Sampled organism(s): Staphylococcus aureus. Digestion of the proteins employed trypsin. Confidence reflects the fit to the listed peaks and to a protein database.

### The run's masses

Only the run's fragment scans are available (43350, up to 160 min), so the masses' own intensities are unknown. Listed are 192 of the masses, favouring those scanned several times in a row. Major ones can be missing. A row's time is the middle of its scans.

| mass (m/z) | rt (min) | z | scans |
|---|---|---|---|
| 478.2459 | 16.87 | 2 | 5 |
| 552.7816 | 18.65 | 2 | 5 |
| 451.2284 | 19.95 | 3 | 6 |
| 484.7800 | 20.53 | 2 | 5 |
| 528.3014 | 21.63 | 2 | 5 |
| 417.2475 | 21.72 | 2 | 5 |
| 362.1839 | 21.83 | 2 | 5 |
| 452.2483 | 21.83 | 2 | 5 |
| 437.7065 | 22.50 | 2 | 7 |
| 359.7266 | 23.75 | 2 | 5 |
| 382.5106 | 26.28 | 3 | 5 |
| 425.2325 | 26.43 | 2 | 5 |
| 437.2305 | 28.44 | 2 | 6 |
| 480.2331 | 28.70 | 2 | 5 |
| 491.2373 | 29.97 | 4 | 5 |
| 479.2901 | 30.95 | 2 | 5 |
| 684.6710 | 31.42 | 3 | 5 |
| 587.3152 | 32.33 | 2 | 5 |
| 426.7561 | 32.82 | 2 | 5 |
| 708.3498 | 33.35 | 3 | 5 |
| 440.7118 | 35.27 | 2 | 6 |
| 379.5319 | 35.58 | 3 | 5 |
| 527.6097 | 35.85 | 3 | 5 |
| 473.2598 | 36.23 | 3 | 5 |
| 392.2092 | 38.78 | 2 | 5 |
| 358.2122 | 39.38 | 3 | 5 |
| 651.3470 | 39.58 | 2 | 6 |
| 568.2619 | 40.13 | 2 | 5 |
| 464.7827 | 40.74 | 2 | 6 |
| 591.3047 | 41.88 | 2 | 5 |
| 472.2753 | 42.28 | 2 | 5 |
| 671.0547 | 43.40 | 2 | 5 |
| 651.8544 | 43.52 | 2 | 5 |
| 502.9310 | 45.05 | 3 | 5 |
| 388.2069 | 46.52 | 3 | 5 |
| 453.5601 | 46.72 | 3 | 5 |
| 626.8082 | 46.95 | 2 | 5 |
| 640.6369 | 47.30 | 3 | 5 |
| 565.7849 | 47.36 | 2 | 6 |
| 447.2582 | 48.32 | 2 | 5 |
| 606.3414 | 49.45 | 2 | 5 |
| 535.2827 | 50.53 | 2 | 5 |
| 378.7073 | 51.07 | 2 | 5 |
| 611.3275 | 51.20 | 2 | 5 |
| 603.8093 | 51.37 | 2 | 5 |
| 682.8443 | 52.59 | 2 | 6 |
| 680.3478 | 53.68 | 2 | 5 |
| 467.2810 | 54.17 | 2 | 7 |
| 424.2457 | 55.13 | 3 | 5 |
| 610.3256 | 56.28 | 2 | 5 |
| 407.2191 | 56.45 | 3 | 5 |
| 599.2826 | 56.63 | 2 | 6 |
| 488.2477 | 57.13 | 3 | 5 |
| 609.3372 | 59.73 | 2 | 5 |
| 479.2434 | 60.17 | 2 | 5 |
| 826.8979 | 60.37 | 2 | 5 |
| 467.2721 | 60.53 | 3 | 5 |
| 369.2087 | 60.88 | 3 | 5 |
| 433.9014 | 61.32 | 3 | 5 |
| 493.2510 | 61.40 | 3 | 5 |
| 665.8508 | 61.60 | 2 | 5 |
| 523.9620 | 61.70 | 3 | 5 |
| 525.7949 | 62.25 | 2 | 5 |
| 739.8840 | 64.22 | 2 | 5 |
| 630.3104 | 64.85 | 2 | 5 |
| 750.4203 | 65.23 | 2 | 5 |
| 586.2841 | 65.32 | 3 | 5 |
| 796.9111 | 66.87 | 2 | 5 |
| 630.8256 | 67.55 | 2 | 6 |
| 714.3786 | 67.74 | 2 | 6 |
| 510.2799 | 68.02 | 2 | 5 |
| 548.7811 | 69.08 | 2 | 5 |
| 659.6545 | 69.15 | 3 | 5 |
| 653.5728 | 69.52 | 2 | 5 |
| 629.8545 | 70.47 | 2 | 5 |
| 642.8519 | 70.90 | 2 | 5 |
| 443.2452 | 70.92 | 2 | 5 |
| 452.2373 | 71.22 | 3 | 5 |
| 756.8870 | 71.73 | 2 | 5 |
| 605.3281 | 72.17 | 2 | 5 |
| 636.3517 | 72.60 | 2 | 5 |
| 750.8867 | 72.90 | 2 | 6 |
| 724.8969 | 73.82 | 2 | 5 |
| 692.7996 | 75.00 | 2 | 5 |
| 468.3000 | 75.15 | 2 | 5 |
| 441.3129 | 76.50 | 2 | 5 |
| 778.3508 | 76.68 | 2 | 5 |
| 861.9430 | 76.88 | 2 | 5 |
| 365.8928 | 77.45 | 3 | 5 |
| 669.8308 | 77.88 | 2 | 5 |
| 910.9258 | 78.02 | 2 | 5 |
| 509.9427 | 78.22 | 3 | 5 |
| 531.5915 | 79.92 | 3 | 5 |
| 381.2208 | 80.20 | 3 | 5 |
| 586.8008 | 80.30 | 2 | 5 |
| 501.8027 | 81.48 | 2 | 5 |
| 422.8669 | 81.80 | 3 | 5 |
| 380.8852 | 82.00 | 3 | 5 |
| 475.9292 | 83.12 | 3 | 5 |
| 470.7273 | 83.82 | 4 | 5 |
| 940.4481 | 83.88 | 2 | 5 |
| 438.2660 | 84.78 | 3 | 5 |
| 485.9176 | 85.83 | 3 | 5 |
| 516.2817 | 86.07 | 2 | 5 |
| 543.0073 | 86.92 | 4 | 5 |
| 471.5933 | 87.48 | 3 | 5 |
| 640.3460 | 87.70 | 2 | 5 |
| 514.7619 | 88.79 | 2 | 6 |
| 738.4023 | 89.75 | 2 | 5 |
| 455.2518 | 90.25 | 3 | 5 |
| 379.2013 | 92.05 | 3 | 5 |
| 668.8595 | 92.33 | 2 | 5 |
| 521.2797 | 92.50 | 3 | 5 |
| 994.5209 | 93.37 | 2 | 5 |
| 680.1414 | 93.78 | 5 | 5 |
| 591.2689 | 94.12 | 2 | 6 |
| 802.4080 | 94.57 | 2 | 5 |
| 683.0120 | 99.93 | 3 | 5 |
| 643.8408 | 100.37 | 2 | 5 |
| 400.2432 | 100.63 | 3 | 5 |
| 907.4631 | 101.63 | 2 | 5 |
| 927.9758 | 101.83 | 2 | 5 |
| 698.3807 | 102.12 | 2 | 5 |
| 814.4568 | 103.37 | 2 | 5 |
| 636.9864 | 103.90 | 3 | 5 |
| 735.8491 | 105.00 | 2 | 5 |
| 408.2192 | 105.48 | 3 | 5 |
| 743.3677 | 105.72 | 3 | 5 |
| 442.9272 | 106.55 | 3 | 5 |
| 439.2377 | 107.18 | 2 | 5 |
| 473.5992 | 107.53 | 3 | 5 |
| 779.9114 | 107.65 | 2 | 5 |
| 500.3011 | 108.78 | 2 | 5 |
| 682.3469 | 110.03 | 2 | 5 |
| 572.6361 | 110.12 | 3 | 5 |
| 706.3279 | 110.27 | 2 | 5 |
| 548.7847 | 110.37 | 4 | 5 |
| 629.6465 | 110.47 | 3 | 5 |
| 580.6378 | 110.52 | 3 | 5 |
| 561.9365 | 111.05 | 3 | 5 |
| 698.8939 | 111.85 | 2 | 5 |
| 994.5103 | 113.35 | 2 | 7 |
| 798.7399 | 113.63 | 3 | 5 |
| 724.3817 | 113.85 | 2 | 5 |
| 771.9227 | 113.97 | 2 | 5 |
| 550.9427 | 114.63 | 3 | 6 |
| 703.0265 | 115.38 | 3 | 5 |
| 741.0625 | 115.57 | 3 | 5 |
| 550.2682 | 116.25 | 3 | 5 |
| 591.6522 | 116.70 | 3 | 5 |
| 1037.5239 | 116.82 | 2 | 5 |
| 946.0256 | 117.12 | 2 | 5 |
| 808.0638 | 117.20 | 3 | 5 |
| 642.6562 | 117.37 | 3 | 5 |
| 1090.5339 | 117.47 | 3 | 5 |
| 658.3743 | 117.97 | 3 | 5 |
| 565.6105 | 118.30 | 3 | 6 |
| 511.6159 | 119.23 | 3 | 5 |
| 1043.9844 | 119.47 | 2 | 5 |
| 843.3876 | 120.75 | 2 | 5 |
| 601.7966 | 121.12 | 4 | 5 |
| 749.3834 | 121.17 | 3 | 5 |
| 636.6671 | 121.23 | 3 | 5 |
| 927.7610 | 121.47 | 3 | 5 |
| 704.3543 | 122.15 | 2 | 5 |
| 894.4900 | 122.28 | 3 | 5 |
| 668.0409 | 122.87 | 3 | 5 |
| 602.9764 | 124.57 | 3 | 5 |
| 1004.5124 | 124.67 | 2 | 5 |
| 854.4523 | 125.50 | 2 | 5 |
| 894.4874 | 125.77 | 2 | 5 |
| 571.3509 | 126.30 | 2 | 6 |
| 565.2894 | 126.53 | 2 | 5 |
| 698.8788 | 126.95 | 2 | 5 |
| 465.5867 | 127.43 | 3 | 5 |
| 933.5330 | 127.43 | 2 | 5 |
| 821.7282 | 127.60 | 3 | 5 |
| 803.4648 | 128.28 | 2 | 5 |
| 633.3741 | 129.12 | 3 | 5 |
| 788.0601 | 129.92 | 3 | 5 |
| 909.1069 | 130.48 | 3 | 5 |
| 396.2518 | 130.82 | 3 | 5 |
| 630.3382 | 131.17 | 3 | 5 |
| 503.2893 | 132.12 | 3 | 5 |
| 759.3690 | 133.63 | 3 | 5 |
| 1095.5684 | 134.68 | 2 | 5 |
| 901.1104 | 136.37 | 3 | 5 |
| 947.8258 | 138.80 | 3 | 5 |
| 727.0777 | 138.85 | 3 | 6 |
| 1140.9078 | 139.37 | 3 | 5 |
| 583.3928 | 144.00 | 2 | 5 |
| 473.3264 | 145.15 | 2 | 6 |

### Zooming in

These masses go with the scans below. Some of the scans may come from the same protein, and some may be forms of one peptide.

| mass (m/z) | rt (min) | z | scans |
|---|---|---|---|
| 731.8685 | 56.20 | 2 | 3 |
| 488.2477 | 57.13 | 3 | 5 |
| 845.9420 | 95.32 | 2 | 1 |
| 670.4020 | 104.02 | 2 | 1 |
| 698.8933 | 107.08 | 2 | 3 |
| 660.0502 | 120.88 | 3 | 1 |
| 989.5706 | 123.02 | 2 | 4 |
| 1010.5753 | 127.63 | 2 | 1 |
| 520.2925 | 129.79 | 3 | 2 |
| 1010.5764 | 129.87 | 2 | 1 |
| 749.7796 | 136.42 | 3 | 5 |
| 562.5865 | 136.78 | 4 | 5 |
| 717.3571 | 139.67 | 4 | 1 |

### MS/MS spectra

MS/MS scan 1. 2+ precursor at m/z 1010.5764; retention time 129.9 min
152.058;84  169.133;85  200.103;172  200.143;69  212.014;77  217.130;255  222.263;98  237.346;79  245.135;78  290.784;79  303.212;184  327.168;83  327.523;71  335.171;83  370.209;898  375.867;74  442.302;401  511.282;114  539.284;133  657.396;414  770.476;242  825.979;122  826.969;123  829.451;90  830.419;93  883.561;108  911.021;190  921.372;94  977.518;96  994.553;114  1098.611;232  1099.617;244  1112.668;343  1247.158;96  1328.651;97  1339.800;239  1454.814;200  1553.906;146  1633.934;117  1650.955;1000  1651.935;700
Identified fragments:
200.103	b2
370.209	b3
442.302	y4
539.284	PVDNI internal
657.396	y7
770.476	y8
825.979	y16++
829.451	b16-H2O++
883.561	y9
911.021	y17++
1112.668	y11
1339.800	y13
1454.814	y14
1553.906	y15
1633.934	y16-NH3
1650.955	y16
Match: AQK(ac)PVDNITQIIGGTPVVK (confidence 99%)
Source protein: Cysteine synthase (cysK, P63870)

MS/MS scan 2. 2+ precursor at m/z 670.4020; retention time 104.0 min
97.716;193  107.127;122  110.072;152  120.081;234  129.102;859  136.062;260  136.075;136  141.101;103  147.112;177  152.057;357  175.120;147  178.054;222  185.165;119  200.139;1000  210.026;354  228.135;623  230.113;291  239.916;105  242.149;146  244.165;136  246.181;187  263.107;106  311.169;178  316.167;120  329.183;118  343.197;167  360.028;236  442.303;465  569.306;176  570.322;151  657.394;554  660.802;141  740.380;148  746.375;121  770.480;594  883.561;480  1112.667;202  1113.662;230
Compared with scan 1, the neutral mass is about 680.35 Da lighter. The peaks in common include scan 1's y4, y7, y8, y9 and y11.
Identified fragments:
129.102	y1-H2O
147.112	y1
200.139	a2
228.135	b2
230.113	TQ internal
242.149	QI internal
246.181	y2
311.169	b3-H2O
329.183	b3
343.197	ITQ internal
442.303	y4
570.322	b5
657.394	y7
770.480	y8
883.561	y9
1112.667	y11
1113.662	y11 M+1
Match: NITQIIGGTPVVK (confidence 99%)
Source protein: Cysteine synthase (cysK, P63870)

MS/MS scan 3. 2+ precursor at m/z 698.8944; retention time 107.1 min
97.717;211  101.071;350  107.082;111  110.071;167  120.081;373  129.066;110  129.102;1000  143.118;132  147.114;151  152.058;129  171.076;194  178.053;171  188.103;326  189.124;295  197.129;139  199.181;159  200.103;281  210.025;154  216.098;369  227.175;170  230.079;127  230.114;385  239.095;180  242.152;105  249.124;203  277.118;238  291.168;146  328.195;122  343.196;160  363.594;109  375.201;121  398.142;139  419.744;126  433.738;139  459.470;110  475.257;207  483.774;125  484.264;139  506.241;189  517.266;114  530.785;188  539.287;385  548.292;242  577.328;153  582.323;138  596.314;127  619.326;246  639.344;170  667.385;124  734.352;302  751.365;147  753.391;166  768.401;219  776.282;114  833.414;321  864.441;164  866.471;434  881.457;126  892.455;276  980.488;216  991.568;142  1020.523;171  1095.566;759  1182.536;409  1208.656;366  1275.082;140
Identified fragments:
101.071	immonium Q
189.124	y2
200.103	b2
328.195	b3
343.196	ITQ internal
433.738	b8++
475.257	b9-H2O++
484.264	b9++
539.287	b10-H2O++
548.292	b10++
596.314	b11-NH3++
639.344	b6
753.391	b7
866.471	b8
1095.566	b10
1208.656	b11
Match: AQKPVDNITQIIG (confidence 99%)
Source protein: Cysteine synthase (cysK, P63870)

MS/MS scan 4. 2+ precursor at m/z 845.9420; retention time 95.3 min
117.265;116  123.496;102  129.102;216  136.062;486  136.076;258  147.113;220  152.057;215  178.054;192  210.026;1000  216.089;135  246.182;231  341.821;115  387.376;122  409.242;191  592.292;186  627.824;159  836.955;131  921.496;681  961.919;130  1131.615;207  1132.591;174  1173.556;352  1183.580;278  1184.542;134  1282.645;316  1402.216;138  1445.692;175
Identified fragments:
129.102	y1-H2O
136.076	immonium Y
147.113	y1
246.182	y2
409.242	y3
592.292	b11++
1183.580	b11
1282.645	b12
1445.692	b13
Match: LRNVVDDNAADVYVK (confidence 90%)
Source protein: Cysteine synthase (cysK, P63870)

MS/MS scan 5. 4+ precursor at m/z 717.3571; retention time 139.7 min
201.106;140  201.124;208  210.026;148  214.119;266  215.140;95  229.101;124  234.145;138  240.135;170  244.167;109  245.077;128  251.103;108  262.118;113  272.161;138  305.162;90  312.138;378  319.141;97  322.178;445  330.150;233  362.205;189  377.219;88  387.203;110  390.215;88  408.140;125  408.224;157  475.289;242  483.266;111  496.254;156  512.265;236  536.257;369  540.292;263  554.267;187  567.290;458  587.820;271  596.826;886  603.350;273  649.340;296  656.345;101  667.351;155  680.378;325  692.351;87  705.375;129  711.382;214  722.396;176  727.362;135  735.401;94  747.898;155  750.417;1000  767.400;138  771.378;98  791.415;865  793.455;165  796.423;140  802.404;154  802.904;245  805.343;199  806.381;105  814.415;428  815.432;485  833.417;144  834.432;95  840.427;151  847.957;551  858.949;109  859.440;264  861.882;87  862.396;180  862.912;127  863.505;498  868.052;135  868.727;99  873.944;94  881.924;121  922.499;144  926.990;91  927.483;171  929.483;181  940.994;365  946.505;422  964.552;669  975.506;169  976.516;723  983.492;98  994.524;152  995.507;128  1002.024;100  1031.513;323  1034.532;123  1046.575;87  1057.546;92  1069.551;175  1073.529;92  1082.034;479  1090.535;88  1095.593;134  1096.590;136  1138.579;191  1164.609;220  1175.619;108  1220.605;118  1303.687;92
Identified fragments:
214.119	b2
240.135	y7+++
322.178	y6-H2O++
408.224	y8++
814.415	b15-H2O++
815.432	y8
859.440	b24+++
926.990	y16++
929.483	y9
976.516	y17++
1057.546	y10
1069.551	y19++
1220.605	y11
Match: NVVDDNAADVYVKLEYQNPGGSVKDR picked at isotope +1 (confidence 90%)
Source protein: Cysteine synthase (cysK, P63870)

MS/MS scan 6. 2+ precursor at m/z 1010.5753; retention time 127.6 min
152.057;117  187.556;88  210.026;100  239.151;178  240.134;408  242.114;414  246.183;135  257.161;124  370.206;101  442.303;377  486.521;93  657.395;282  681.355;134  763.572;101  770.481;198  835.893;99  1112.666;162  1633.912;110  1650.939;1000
Same precursor as scan 1, but 2 min earlier. A modification may sit on another residue here, which would move the fragments between the two sites. Recurring here: that scan's b3, y4, y7, y8, y11 and y16.
Identified fragments:
242.114	b2
246.183	y2
257.161	QK internal
370.206	b3
442.303	y4
657.395	y7
681.355	b6
770.481	y8
1112.666	y11
1633.912	y16-NH3
1650.939	y16
Match: (ac)-AQKPVDNITQIIGGTPVVK (confidence 90%)
Source protein: Cysteine synthase (cysK, P63870)

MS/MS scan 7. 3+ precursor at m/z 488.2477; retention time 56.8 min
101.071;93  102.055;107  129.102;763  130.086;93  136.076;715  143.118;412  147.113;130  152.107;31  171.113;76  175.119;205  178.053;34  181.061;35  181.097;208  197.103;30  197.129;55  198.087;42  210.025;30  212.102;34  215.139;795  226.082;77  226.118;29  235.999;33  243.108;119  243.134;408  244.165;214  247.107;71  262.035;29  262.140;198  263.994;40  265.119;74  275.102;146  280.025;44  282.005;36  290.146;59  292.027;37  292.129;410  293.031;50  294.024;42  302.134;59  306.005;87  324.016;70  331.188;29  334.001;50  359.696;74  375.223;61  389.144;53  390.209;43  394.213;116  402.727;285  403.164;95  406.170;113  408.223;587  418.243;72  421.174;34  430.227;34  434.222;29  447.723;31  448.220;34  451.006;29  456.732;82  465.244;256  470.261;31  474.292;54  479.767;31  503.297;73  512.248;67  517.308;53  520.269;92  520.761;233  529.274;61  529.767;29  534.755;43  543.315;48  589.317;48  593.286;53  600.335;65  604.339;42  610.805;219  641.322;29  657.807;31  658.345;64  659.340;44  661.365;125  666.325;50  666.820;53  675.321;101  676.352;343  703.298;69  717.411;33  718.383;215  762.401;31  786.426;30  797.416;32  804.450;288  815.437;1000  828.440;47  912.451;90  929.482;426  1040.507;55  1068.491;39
Identified fragments:
101.071	immonium Q
102.055	immonium E
136.076	immonium Y
175.119	y1
212.102	NP internal
215.139	a2
243.108	QN internal
243.134	b2
290.146	y2
292.129	YQ internal
331.188	y6++
359.696	y7++
403.164	EYQ-H2O internal
406.170	YQN internal
408.223	y8++
418.243	y3
421.174	EYQ internal
430.227	SVKD internal
456.732	y9-NH3++
465.244	y9++
517.308	y4
520.269	y10-H2O++
520.761	y10-NH3++
529.274	y10++
604.339	y5
610.805	y11++
661.365	y6
666.325	y12-H2O++
666.820	y12-NH3++
675.321	y12++
718.383	y7
815.437	y8
912.451	y9-NH3
929.482	y9
1040.507	y10-NH3
Match: LEYQNPGGSVKDR (confidence 99%)
Source protein: Cysteine synthase (cysK, P63870)

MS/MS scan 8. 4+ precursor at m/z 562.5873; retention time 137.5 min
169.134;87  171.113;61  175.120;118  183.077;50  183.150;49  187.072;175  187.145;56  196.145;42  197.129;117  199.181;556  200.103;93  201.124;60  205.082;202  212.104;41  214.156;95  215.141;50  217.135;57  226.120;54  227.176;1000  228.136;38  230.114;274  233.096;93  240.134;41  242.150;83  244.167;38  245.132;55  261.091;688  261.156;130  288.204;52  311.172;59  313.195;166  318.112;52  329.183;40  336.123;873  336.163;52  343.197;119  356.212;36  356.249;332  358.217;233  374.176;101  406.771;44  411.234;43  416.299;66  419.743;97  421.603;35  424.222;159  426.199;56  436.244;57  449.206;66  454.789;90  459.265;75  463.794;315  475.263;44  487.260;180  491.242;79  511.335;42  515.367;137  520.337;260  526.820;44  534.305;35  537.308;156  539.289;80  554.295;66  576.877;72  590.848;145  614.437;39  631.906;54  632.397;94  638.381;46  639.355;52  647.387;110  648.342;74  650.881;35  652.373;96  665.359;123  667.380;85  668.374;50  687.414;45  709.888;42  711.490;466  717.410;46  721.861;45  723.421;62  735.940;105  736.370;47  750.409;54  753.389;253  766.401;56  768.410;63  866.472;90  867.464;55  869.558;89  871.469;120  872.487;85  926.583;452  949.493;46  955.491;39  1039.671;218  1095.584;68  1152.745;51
Relative to scan 3, this peptide measures about 850.55 Da heavier. The peaks in common include that scan's b2, b6, b7, b8 and b10. Shifted by that mass: that scan's y2 to 1039.671 (y10 here).
Identified fragments:
175.120	y1
183.077	b2-NH3
200.103	b2
228.136	IGG internal
288.204	y2
311.172	b3-NH3
329.183	NIT internal
343.197	ITQ internal
356.249	y6++
406.771	y7++
416.299	y3
426.199	PVDN internal
454.789	y9-H2O++
463.794	y9++
475.263	b9-H2O++
511.335	y10-H2O++
515.367	y4
520.337	y10++
539.289	b10-H2O++
576.877	y11++
614.437	y5
631.906	y12-H2O++
632.397	y12-NH3++
639.355	b6
652.373	b12-H2O++
709.888	b14-NH3++
711.490	y6
736.370	b7-NH3
753.389	b7
866.472	b8
869.558	y8
926.583	y9
1039.671	y10
1095.584	b10
1152.745	y11
Match: AQKPVDNITQIIGGTPVVKLR (confidence 99%)
Source protein: Cysteine synthase (cysK, P63870)
Looks chimeric with: LLKKPTSHFQLSTTQLYNK, charge 4, m/z 562.57; its peaks: b2 227.176, y2 261.156, y3 424.222, y4 537.308, y5 665.359, y7 867.464

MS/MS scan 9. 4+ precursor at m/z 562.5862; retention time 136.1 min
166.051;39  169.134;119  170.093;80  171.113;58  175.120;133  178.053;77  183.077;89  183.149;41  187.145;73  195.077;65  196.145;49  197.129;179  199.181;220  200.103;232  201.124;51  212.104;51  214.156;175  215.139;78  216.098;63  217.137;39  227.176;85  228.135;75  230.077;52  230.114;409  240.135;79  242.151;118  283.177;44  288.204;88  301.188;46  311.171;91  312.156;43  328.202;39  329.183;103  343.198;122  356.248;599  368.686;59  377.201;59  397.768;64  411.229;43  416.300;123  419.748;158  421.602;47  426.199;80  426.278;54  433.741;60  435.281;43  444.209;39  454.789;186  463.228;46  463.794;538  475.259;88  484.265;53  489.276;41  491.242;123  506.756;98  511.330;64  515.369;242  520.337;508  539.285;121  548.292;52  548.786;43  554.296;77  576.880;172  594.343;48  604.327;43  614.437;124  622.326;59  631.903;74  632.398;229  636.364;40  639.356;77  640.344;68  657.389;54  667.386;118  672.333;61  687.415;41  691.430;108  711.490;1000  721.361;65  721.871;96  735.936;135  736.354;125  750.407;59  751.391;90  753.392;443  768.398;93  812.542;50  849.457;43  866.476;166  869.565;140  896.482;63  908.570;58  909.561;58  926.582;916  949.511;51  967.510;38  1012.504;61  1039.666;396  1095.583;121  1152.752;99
Same precursor as scan 8. Recurring here: scan 8's y6++, y8, y9, y9++, y10, y10++, y11 and y11++.
Identified fragments:
169.134	PV-CO internal
171.113	IG internal
175.120	y1
183.077	b2-NH3
187.145	IT-CO internal
197.129	PV internal
199.181	II-CO internal
200.103	b2
212.104	TQ-H2O internal
214.156	QI-CO internal
215.139	IT internal
216.098	GGT internal
227.176	II internal
228.135	NI internal
230.077	DN internal
230.114	TQ internal
242.151	QI internal
288.204	y2
311.171	b3-NH3
312.156	PVD internal
328.202	b3
329.183	NIT internal
343.198	ITQ internal
356.248	y6++
368.686	b7-NH3++
377.201	b7++
397.768	y7-H2O++
416.300	y3
426.199	PVDN internal
426.278	y8-H2O++
433.741	b8++
435.281	y8++
444.209	DNIT internal
454.789	y9-H2O++
463.794	y9++
475.259	b9-H2O++
484.265	b9++
511.330	y10-H2O++
515.369	y4
520.337	y10++
539.285	b10-H2O++
548.292	b10++
576.880	y11++
614.437	y5
622.326	b6-NH3
631.903	y12-H2O++
632.398	y12-NH3++
691.430	y13++
711.490	y6
753.392	b7
812.542	y7
849.457	b8-NH3
866.476	b8
869.565	y8
908.570	y9-H2O
909.561	y9-NH3
926.582	y9
949.511	b9-H2O
1039.666	y10
1095.583	b10
1152.752	y11
Match: AQKPVDNITQIIGGTPVVKLR (confidence 99%)
Source protein: Cysteine synthase (cysK, P63870)

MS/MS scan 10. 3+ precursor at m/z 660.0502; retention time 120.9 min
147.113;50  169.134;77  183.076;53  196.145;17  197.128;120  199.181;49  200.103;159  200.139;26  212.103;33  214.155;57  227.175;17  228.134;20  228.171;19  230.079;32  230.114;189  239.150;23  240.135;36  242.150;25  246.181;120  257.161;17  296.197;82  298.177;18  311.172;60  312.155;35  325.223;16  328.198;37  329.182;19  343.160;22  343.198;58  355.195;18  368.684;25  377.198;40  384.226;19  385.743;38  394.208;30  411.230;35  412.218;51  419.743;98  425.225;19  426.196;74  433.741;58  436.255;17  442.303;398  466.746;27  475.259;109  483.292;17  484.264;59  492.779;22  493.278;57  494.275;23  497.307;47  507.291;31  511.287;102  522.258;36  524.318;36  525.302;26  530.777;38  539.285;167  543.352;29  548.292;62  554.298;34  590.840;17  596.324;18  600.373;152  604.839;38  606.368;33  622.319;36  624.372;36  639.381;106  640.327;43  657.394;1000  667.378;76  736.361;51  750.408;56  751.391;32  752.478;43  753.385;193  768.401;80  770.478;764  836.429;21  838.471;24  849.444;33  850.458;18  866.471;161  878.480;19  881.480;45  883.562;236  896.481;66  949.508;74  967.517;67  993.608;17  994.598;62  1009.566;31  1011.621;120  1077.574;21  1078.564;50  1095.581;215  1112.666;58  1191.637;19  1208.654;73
Against scan 6, the neutral mass is about 42.01 Da lighter. Shared peaks include scan 6's y2, y4, y7, y8 and y11. Moved by the same mass: that scan's b2 to 200.103, b3 to 328.198.
Identified fragments:
147.113	y1
169.134	PV-CO internal
183.076	b2-NH3
197.128	PV internal
199.181	II-CO internal
200.103	b2
200.139	NI-CO internal
212.103	TQ-H2O internal
214.155	QI-CO internal
227.175	II internal
228.134	NI internal
228.171	y2-H2O
230.079	DN internal
230.114	TQ internal
242.150	QI internal
246.181	y2
257.161	QK internal
296.197	PVV internal
298.177	TPV internal
311.172	b3-NH3
312.155	PVD internal
325.223	KPV internal
328.198	b3
329.182	NIT internal
343.160	DNI internal
343.198	ITQ internal
355.195	GTPV internal
368.684	b7-NH3++
377.198	b7++
385.743	y8++
425.225	b8-NH3++
426.196	PVDN internal
433.741	b8++
442.303	y4
475.259	b9-H2O++
484.264	b9++
497.307	y10-H2O++
507.291	b5-NH3
524.318	b5
539.285	b10-H2O++
543.352	y5
548.292	b10++
596.324	b11-NH3++
600.373	y6
604.839	b11++
622.319	b6-NH3
639.381	y7-H2O
640.327	PVDNIT internal
657.394	y7
736.361	b7-NH3
753.385	b7
770.478	y8
849.444	b8-NH3
866.471	b8
883.562	y9
949.508	b9-H2O
967.517	b9
993.608	y10-H2O
994.598	y10-NH3
1011.621	y10
1077.574	b10-H2O
1095.581	b10
1112.666	y11
1191.637	b11-NH3
1208.654	b11
Match: AQKPVDNITQIIGGTPVVK (confidence 99%)
Source protein: Cysteine synthase (cysK, P63870)

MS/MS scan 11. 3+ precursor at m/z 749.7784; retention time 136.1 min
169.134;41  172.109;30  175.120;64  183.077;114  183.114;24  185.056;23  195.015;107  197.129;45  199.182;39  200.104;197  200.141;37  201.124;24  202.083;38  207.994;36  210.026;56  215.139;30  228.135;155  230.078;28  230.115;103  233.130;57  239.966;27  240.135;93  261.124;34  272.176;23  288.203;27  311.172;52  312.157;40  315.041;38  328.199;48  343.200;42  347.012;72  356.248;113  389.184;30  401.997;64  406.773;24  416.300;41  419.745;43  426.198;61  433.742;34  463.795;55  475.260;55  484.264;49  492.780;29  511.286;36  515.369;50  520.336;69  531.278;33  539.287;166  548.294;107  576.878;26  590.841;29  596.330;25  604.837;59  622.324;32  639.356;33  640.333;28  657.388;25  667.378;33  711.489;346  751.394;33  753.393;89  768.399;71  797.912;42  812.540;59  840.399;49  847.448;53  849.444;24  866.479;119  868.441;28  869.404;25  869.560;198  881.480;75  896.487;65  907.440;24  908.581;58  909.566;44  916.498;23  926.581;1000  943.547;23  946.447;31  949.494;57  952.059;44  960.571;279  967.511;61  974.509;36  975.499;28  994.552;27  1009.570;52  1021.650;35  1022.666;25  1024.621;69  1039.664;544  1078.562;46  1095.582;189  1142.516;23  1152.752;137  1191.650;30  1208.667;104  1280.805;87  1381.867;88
Same neutral mass as scan 9, in a different charge state and at about the same time. Shared peaks include scan 9's y7, y8, y9, y9++, y10, y10++, y11 and y11++.
Identified fragments:
169.134	PV-CO internal
172.109	a2
175.120	y1
183.077	b2-NH3
197.129	PV internal
200.104	b2
200.141	y3-NH3++
202.083	DN-CO internal
215.139	IT internal
228.135	NI internal
230.078	DN internal
230.115	TQ internal
288.203	y2
311.172	b3-NH3
312.157	PVD internal
328.199	b3
343.200	ITQ internal
356.248	y6++
406.773	y7++
416.300	y3
426.198	PVDN internal
433.742	b8++
463.795	y9++
475.260	b9-H2O++
484.264	b9++
515.369	y4
520.336	y10++
539.287	b10-H2O++
548.294	b10++
576.878	y11++
596.330	b11-NH3++
604.837	b11++
622.324	b6-NH3
639.356	b6
640.333	PVDNIT internal
711.489	y6
753.393	b7
812.540	y7
849.444	b8-NH3
866.479	b8
869.560	y8
908.581	y9-H2O
926.581	y9
952.059	y18-NH3++
960.571	y18++
1021.650	y10-H2O
1024.621	y19++
1039.664	y10
1078.562	b10-NH3
1095.582	b10
1152.752	y11
1191.650	b11-NH3
1208.667	b11
1280.805	y12
1381.867	y13
Match: AQKPVDNITQIIGGTPVVKLR (confidence 99%)
Source protein: Cysteine synthase (cysK, P63870)

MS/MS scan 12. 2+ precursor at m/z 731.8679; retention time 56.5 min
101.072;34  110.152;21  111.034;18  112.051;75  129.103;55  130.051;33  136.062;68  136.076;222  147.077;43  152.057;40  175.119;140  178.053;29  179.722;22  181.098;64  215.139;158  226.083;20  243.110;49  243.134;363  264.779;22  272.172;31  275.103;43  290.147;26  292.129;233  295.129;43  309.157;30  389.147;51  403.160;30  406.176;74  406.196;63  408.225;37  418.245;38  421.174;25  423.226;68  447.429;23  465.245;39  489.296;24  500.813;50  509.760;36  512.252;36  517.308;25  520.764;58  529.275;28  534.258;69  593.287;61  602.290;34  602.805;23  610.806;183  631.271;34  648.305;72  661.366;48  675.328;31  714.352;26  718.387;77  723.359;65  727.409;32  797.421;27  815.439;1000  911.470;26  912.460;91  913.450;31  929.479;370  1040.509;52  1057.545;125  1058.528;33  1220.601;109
Same neutral mass as scan 7, in a different charge state and at about the same time. Shared peaks include that scan's y7, y8, y8++, y9, y9++, y10++, y11++ and y12++.
Identified fragments:
101.072	immonium Q
136.076	immonium Y
175.119	y1
215.139	a2
243.110	QN internal
243.134	b2
290.147	y2
292.129	YQ internal
403.160	EYQ-H2O internal
406.176	YQN internal
406.196	b3
408.225	y8++
418.245	y3
421.174	EYQ internal
465.245	y9++
517.308	y4
520.764	y10-NH3++
529.275	y10++
534.258	b4
602.290	y11-NH3++
610.806	y11++
631.271	b5-NH3
648.305	b5
661.366	y6
675.328	y12++
718.387	y7
723.359	prec-NH3++
797.421	y8-H2O
815.439	y8
911.470	y9-H2O
912.460	y9-NH3
929.479	y9
1040.509	y10-NH3
1057.545	y10
1220.601	y11
Match: LEYQNPGGSVKDR (confidence 99%)
Source protein: Cysteine synthase (cysK, P63870)

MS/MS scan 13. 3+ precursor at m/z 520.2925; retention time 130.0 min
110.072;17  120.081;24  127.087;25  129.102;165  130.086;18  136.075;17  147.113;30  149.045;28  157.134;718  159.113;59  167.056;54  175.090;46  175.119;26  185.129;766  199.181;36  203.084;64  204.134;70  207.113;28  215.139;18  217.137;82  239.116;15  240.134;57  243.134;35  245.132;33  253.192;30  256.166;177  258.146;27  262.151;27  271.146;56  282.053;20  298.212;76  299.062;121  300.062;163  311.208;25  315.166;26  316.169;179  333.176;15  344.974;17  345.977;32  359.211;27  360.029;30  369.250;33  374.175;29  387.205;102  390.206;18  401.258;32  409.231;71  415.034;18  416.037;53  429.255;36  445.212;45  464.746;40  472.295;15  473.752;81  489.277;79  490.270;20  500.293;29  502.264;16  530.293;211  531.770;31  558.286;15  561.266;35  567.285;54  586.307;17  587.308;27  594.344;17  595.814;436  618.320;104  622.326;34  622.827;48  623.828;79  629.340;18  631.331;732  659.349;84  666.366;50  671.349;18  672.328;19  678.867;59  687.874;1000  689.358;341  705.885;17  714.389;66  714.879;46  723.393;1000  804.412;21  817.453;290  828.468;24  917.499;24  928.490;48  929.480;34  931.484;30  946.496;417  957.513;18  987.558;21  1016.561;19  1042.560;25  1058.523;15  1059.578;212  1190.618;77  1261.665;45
Identified fragments:
129.102	y1-H2O
130.086	y1-NH3
147.113	y1
157.134	a2
175.090	AM-CO internal
185.129	b2
203.084	AM internal
204.134	y2
215.139	IE-CO internal
217.137	MI-CO internal
240.134	EK-H2O internal
243.134	IE internal
245.132	MI internal
256.166	ALA internal
258.146	EK internal
298.212	b3
315.166	y3-H2O
316.169	LAM internal
333.176	y3
369.250	b4
374.175	MIE internal
387.205	ALAM internal
409.231	y7++
429.255	LAMI internal
445.212	AMIE internal
464.746	y8-H2O++
472.295	a5
473.752	y8++
489.277	y4
500.293	b5
530.293	y9++
595.814	y10++
618.320	y5
622.326	y11-H2O++
622.827	y11-H2O++ M+1
631.331	y11++
671.349	y6-H2O
672.328	y6-NH3
678.867	y12-H2O++
687.874	y12++
689.358	y6
714.389	y13-H2O++
714.879	y13-NH3++
723.393	y13++
817.453	y7
928.490	y8-H2O
946.496	y8
1042.560	y9-NH3
1059.578	y9
1190.618	y10
1261.665	y11
Match: IALAMIEKAEREGK (confidence 99%)
Source protein: Cysteine synthase (cysK, P63870)

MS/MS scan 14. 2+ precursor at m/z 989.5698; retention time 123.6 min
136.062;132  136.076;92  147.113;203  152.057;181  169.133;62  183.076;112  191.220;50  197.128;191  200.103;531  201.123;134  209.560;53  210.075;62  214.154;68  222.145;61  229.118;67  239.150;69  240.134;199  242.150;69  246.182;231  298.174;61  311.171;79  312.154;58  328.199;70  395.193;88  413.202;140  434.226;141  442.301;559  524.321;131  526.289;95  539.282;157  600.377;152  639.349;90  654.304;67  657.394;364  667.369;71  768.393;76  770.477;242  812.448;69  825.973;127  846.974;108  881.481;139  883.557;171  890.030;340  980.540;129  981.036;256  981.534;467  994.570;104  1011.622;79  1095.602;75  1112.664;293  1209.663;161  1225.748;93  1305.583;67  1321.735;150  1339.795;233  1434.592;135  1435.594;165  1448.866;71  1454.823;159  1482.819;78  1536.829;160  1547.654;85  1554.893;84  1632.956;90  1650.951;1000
The same neutral mass as scan 10, at another charge, but 3 min later. Shared peaks include scan 10's y2, y4, y6, y7, y8, y9, y10 and y11.
Identified fragments:
147.113	y1
169.133	PV-CO internal
183.076	b2-NH3
197.128	PV internal
200.103	b2
214.154	QI-CO internal
242.150	QI internal
246.182	y2
298.174	TPV internal
311.171	b3-NH3
312.154	PVD internal
328.199	b3
442.301	y4
524.321	b5
539.282	b10-H2O++
600.377	y6
639.349	b6
657.394	y7
770.477	y8
825.973	y16++
883.557	y9
890.030	y17++
1011.622	y10
1112.664	y11
1225.748	y12
1321.735	b12
1339.795	y13
1454.823	y14
1536.829	b15
1632.956	y16-H2O
1650.951	y16
Match: AQKPVDNITQIIGGTPVVK (confidence 99%)
Source protein: Cysteine synthase (cysK, P63870)

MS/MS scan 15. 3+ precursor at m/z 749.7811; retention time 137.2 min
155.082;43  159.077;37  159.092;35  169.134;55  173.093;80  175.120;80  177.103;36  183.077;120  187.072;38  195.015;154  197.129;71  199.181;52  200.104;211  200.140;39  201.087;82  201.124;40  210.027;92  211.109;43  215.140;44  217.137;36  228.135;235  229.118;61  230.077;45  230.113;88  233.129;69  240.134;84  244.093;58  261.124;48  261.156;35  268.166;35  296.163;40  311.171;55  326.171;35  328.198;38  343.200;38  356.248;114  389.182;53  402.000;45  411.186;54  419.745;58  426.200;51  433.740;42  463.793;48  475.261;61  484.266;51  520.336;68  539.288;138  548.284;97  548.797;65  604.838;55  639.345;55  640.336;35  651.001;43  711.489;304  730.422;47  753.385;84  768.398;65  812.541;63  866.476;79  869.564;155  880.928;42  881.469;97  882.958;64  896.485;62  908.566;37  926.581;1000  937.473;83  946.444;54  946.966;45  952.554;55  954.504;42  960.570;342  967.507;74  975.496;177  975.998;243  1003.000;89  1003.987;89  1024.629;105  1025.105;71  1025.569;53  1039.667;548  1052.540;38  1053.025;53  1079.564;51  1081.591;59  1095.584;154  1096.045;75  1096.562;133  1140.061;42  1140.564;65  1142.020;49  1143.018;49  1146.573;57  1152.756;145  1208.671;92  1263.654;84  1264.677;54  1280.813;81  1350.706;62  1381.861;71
The same neutral mass as scan 8, in a different charge state and at about the same time. Shared peaks include that scan's y6, y6++, y8, y9, y9++, y10, y10++ and y11.
Identified fragments:
159.077	GT internal
169.134	PV-CO internal
175.120	y1
183.077	b2-NH3
197.129	PV internal
200.104	b2
200.140	y3-NH3++
215.140	IT internal
228.135	NI internal
230.077	DN internal
230.113	TQ internal
311.171	b3-NH3
328.198	b3
343.200	ITQ internal
356.248	y6++
426.200	PVDN internal
433.740	b8++
463.793	y9++
475.261	b9-H2O++
484.266	b9++
520.336	y10++
539.288	b10-H2O++
604.838	b11++
639.345	b6
640.336	PVDNIT internal
711.489	y6
753.385	b7
812.541	y7
866.476	b8
869.564	y8
908.566	y9-H2O
926.581	y9
960.570	y18++
1024.629	y19++
1039.667	y10
1095.584	b10
1152.756	y11
1208.671	b11
1280.813	y12
1381.861	y13
Match: AQKPVDNITQIIGGTPVVKLR (confidence 99%)
Source protein: Cysteine synthase (cysK, P63870)

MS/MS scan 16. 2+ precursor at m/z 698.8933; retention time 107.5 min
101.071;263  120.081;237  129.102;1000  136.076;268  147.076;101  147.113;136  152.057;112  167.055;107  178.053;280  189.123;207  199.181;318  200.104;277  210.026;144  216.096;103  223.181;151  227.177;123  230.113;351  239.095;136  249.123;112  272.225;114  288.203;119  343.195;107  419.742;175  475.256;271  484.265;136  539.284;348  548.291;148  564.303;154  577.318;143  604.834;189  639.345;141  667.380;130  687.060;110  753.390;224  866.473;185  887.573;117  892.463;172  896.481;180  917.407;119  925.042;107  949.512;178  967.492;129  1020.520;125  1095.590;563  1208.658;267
Same precursor as scan 3 and at about the same time. The peaks in common include that scan's b6, b7, b8, b9++, b10, b10++, b11 and y2.
Identified fragments:
101.071	immonium Q
189.123	y2
200.104	b2
343.195	ITQ internal
475.256	b9-H2O++
484.265	b9++
539.284	b10-H2O++
548.291	b10++
604.834	b11++
639.345	b6
753.390	b7
866.473	b8
949.512	b9-H2O
1095.590	b10
1208.658	b11
Match: AQKPVDNITQIIG (confidence 99%)
Source protein: Cysteine synthase (cysK, P63870)

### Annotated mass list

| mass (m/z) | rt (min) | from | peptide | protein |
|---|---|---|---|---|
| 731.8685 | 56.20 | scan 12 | LEYQNPGGSVKDR | cysK |
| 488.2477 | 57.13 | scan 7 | LEYQNPGGSVKDR | cysK |
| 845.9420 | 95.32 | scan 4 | LRNVVDDNAADVYVK | cysK |
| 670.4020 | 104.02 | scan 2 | NITQIIGGTPVVK | cysK |
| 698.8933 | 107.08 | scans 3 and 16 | AQKPVDNITQIIG | cysK |
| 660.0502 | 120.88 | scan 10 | AQKPVDNITQIIGGTPVVK | cysK |
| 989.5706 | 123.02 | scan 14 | AQKPVDNITQIIGGTPVVK | cysK |
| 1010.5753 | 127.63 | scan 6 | (ac)-AQKPVDNITQIIGGTPVVK | cysK |
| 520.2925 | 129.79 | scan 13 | IALAMIEKAEREGK | cysK |
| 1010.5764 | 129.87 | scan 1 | AQK(ac)PVDNITQIIGGTPVVK | cysK |
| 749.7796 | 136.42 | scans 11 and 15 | AQKPVDNITQIIGGTPVVKLR | cysK |
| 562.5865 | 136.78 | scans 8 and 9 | AQKPVDNITQIIGGTPVVKLR | cysK |
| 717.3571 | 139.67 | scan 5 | NVVDDNAADVYVKLEYQNPGGSVKDR picked at isotope +1 | cysK |

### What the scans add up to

- Scans 1, 2, 3, 4, 5, 6, 7, 8, 9, 10, 11, 12, 13, 14, 15 and 16: 8 peptides of Cysteine synthase (cysK, P63870). These scans cover residues 2-62 of its 310 residues.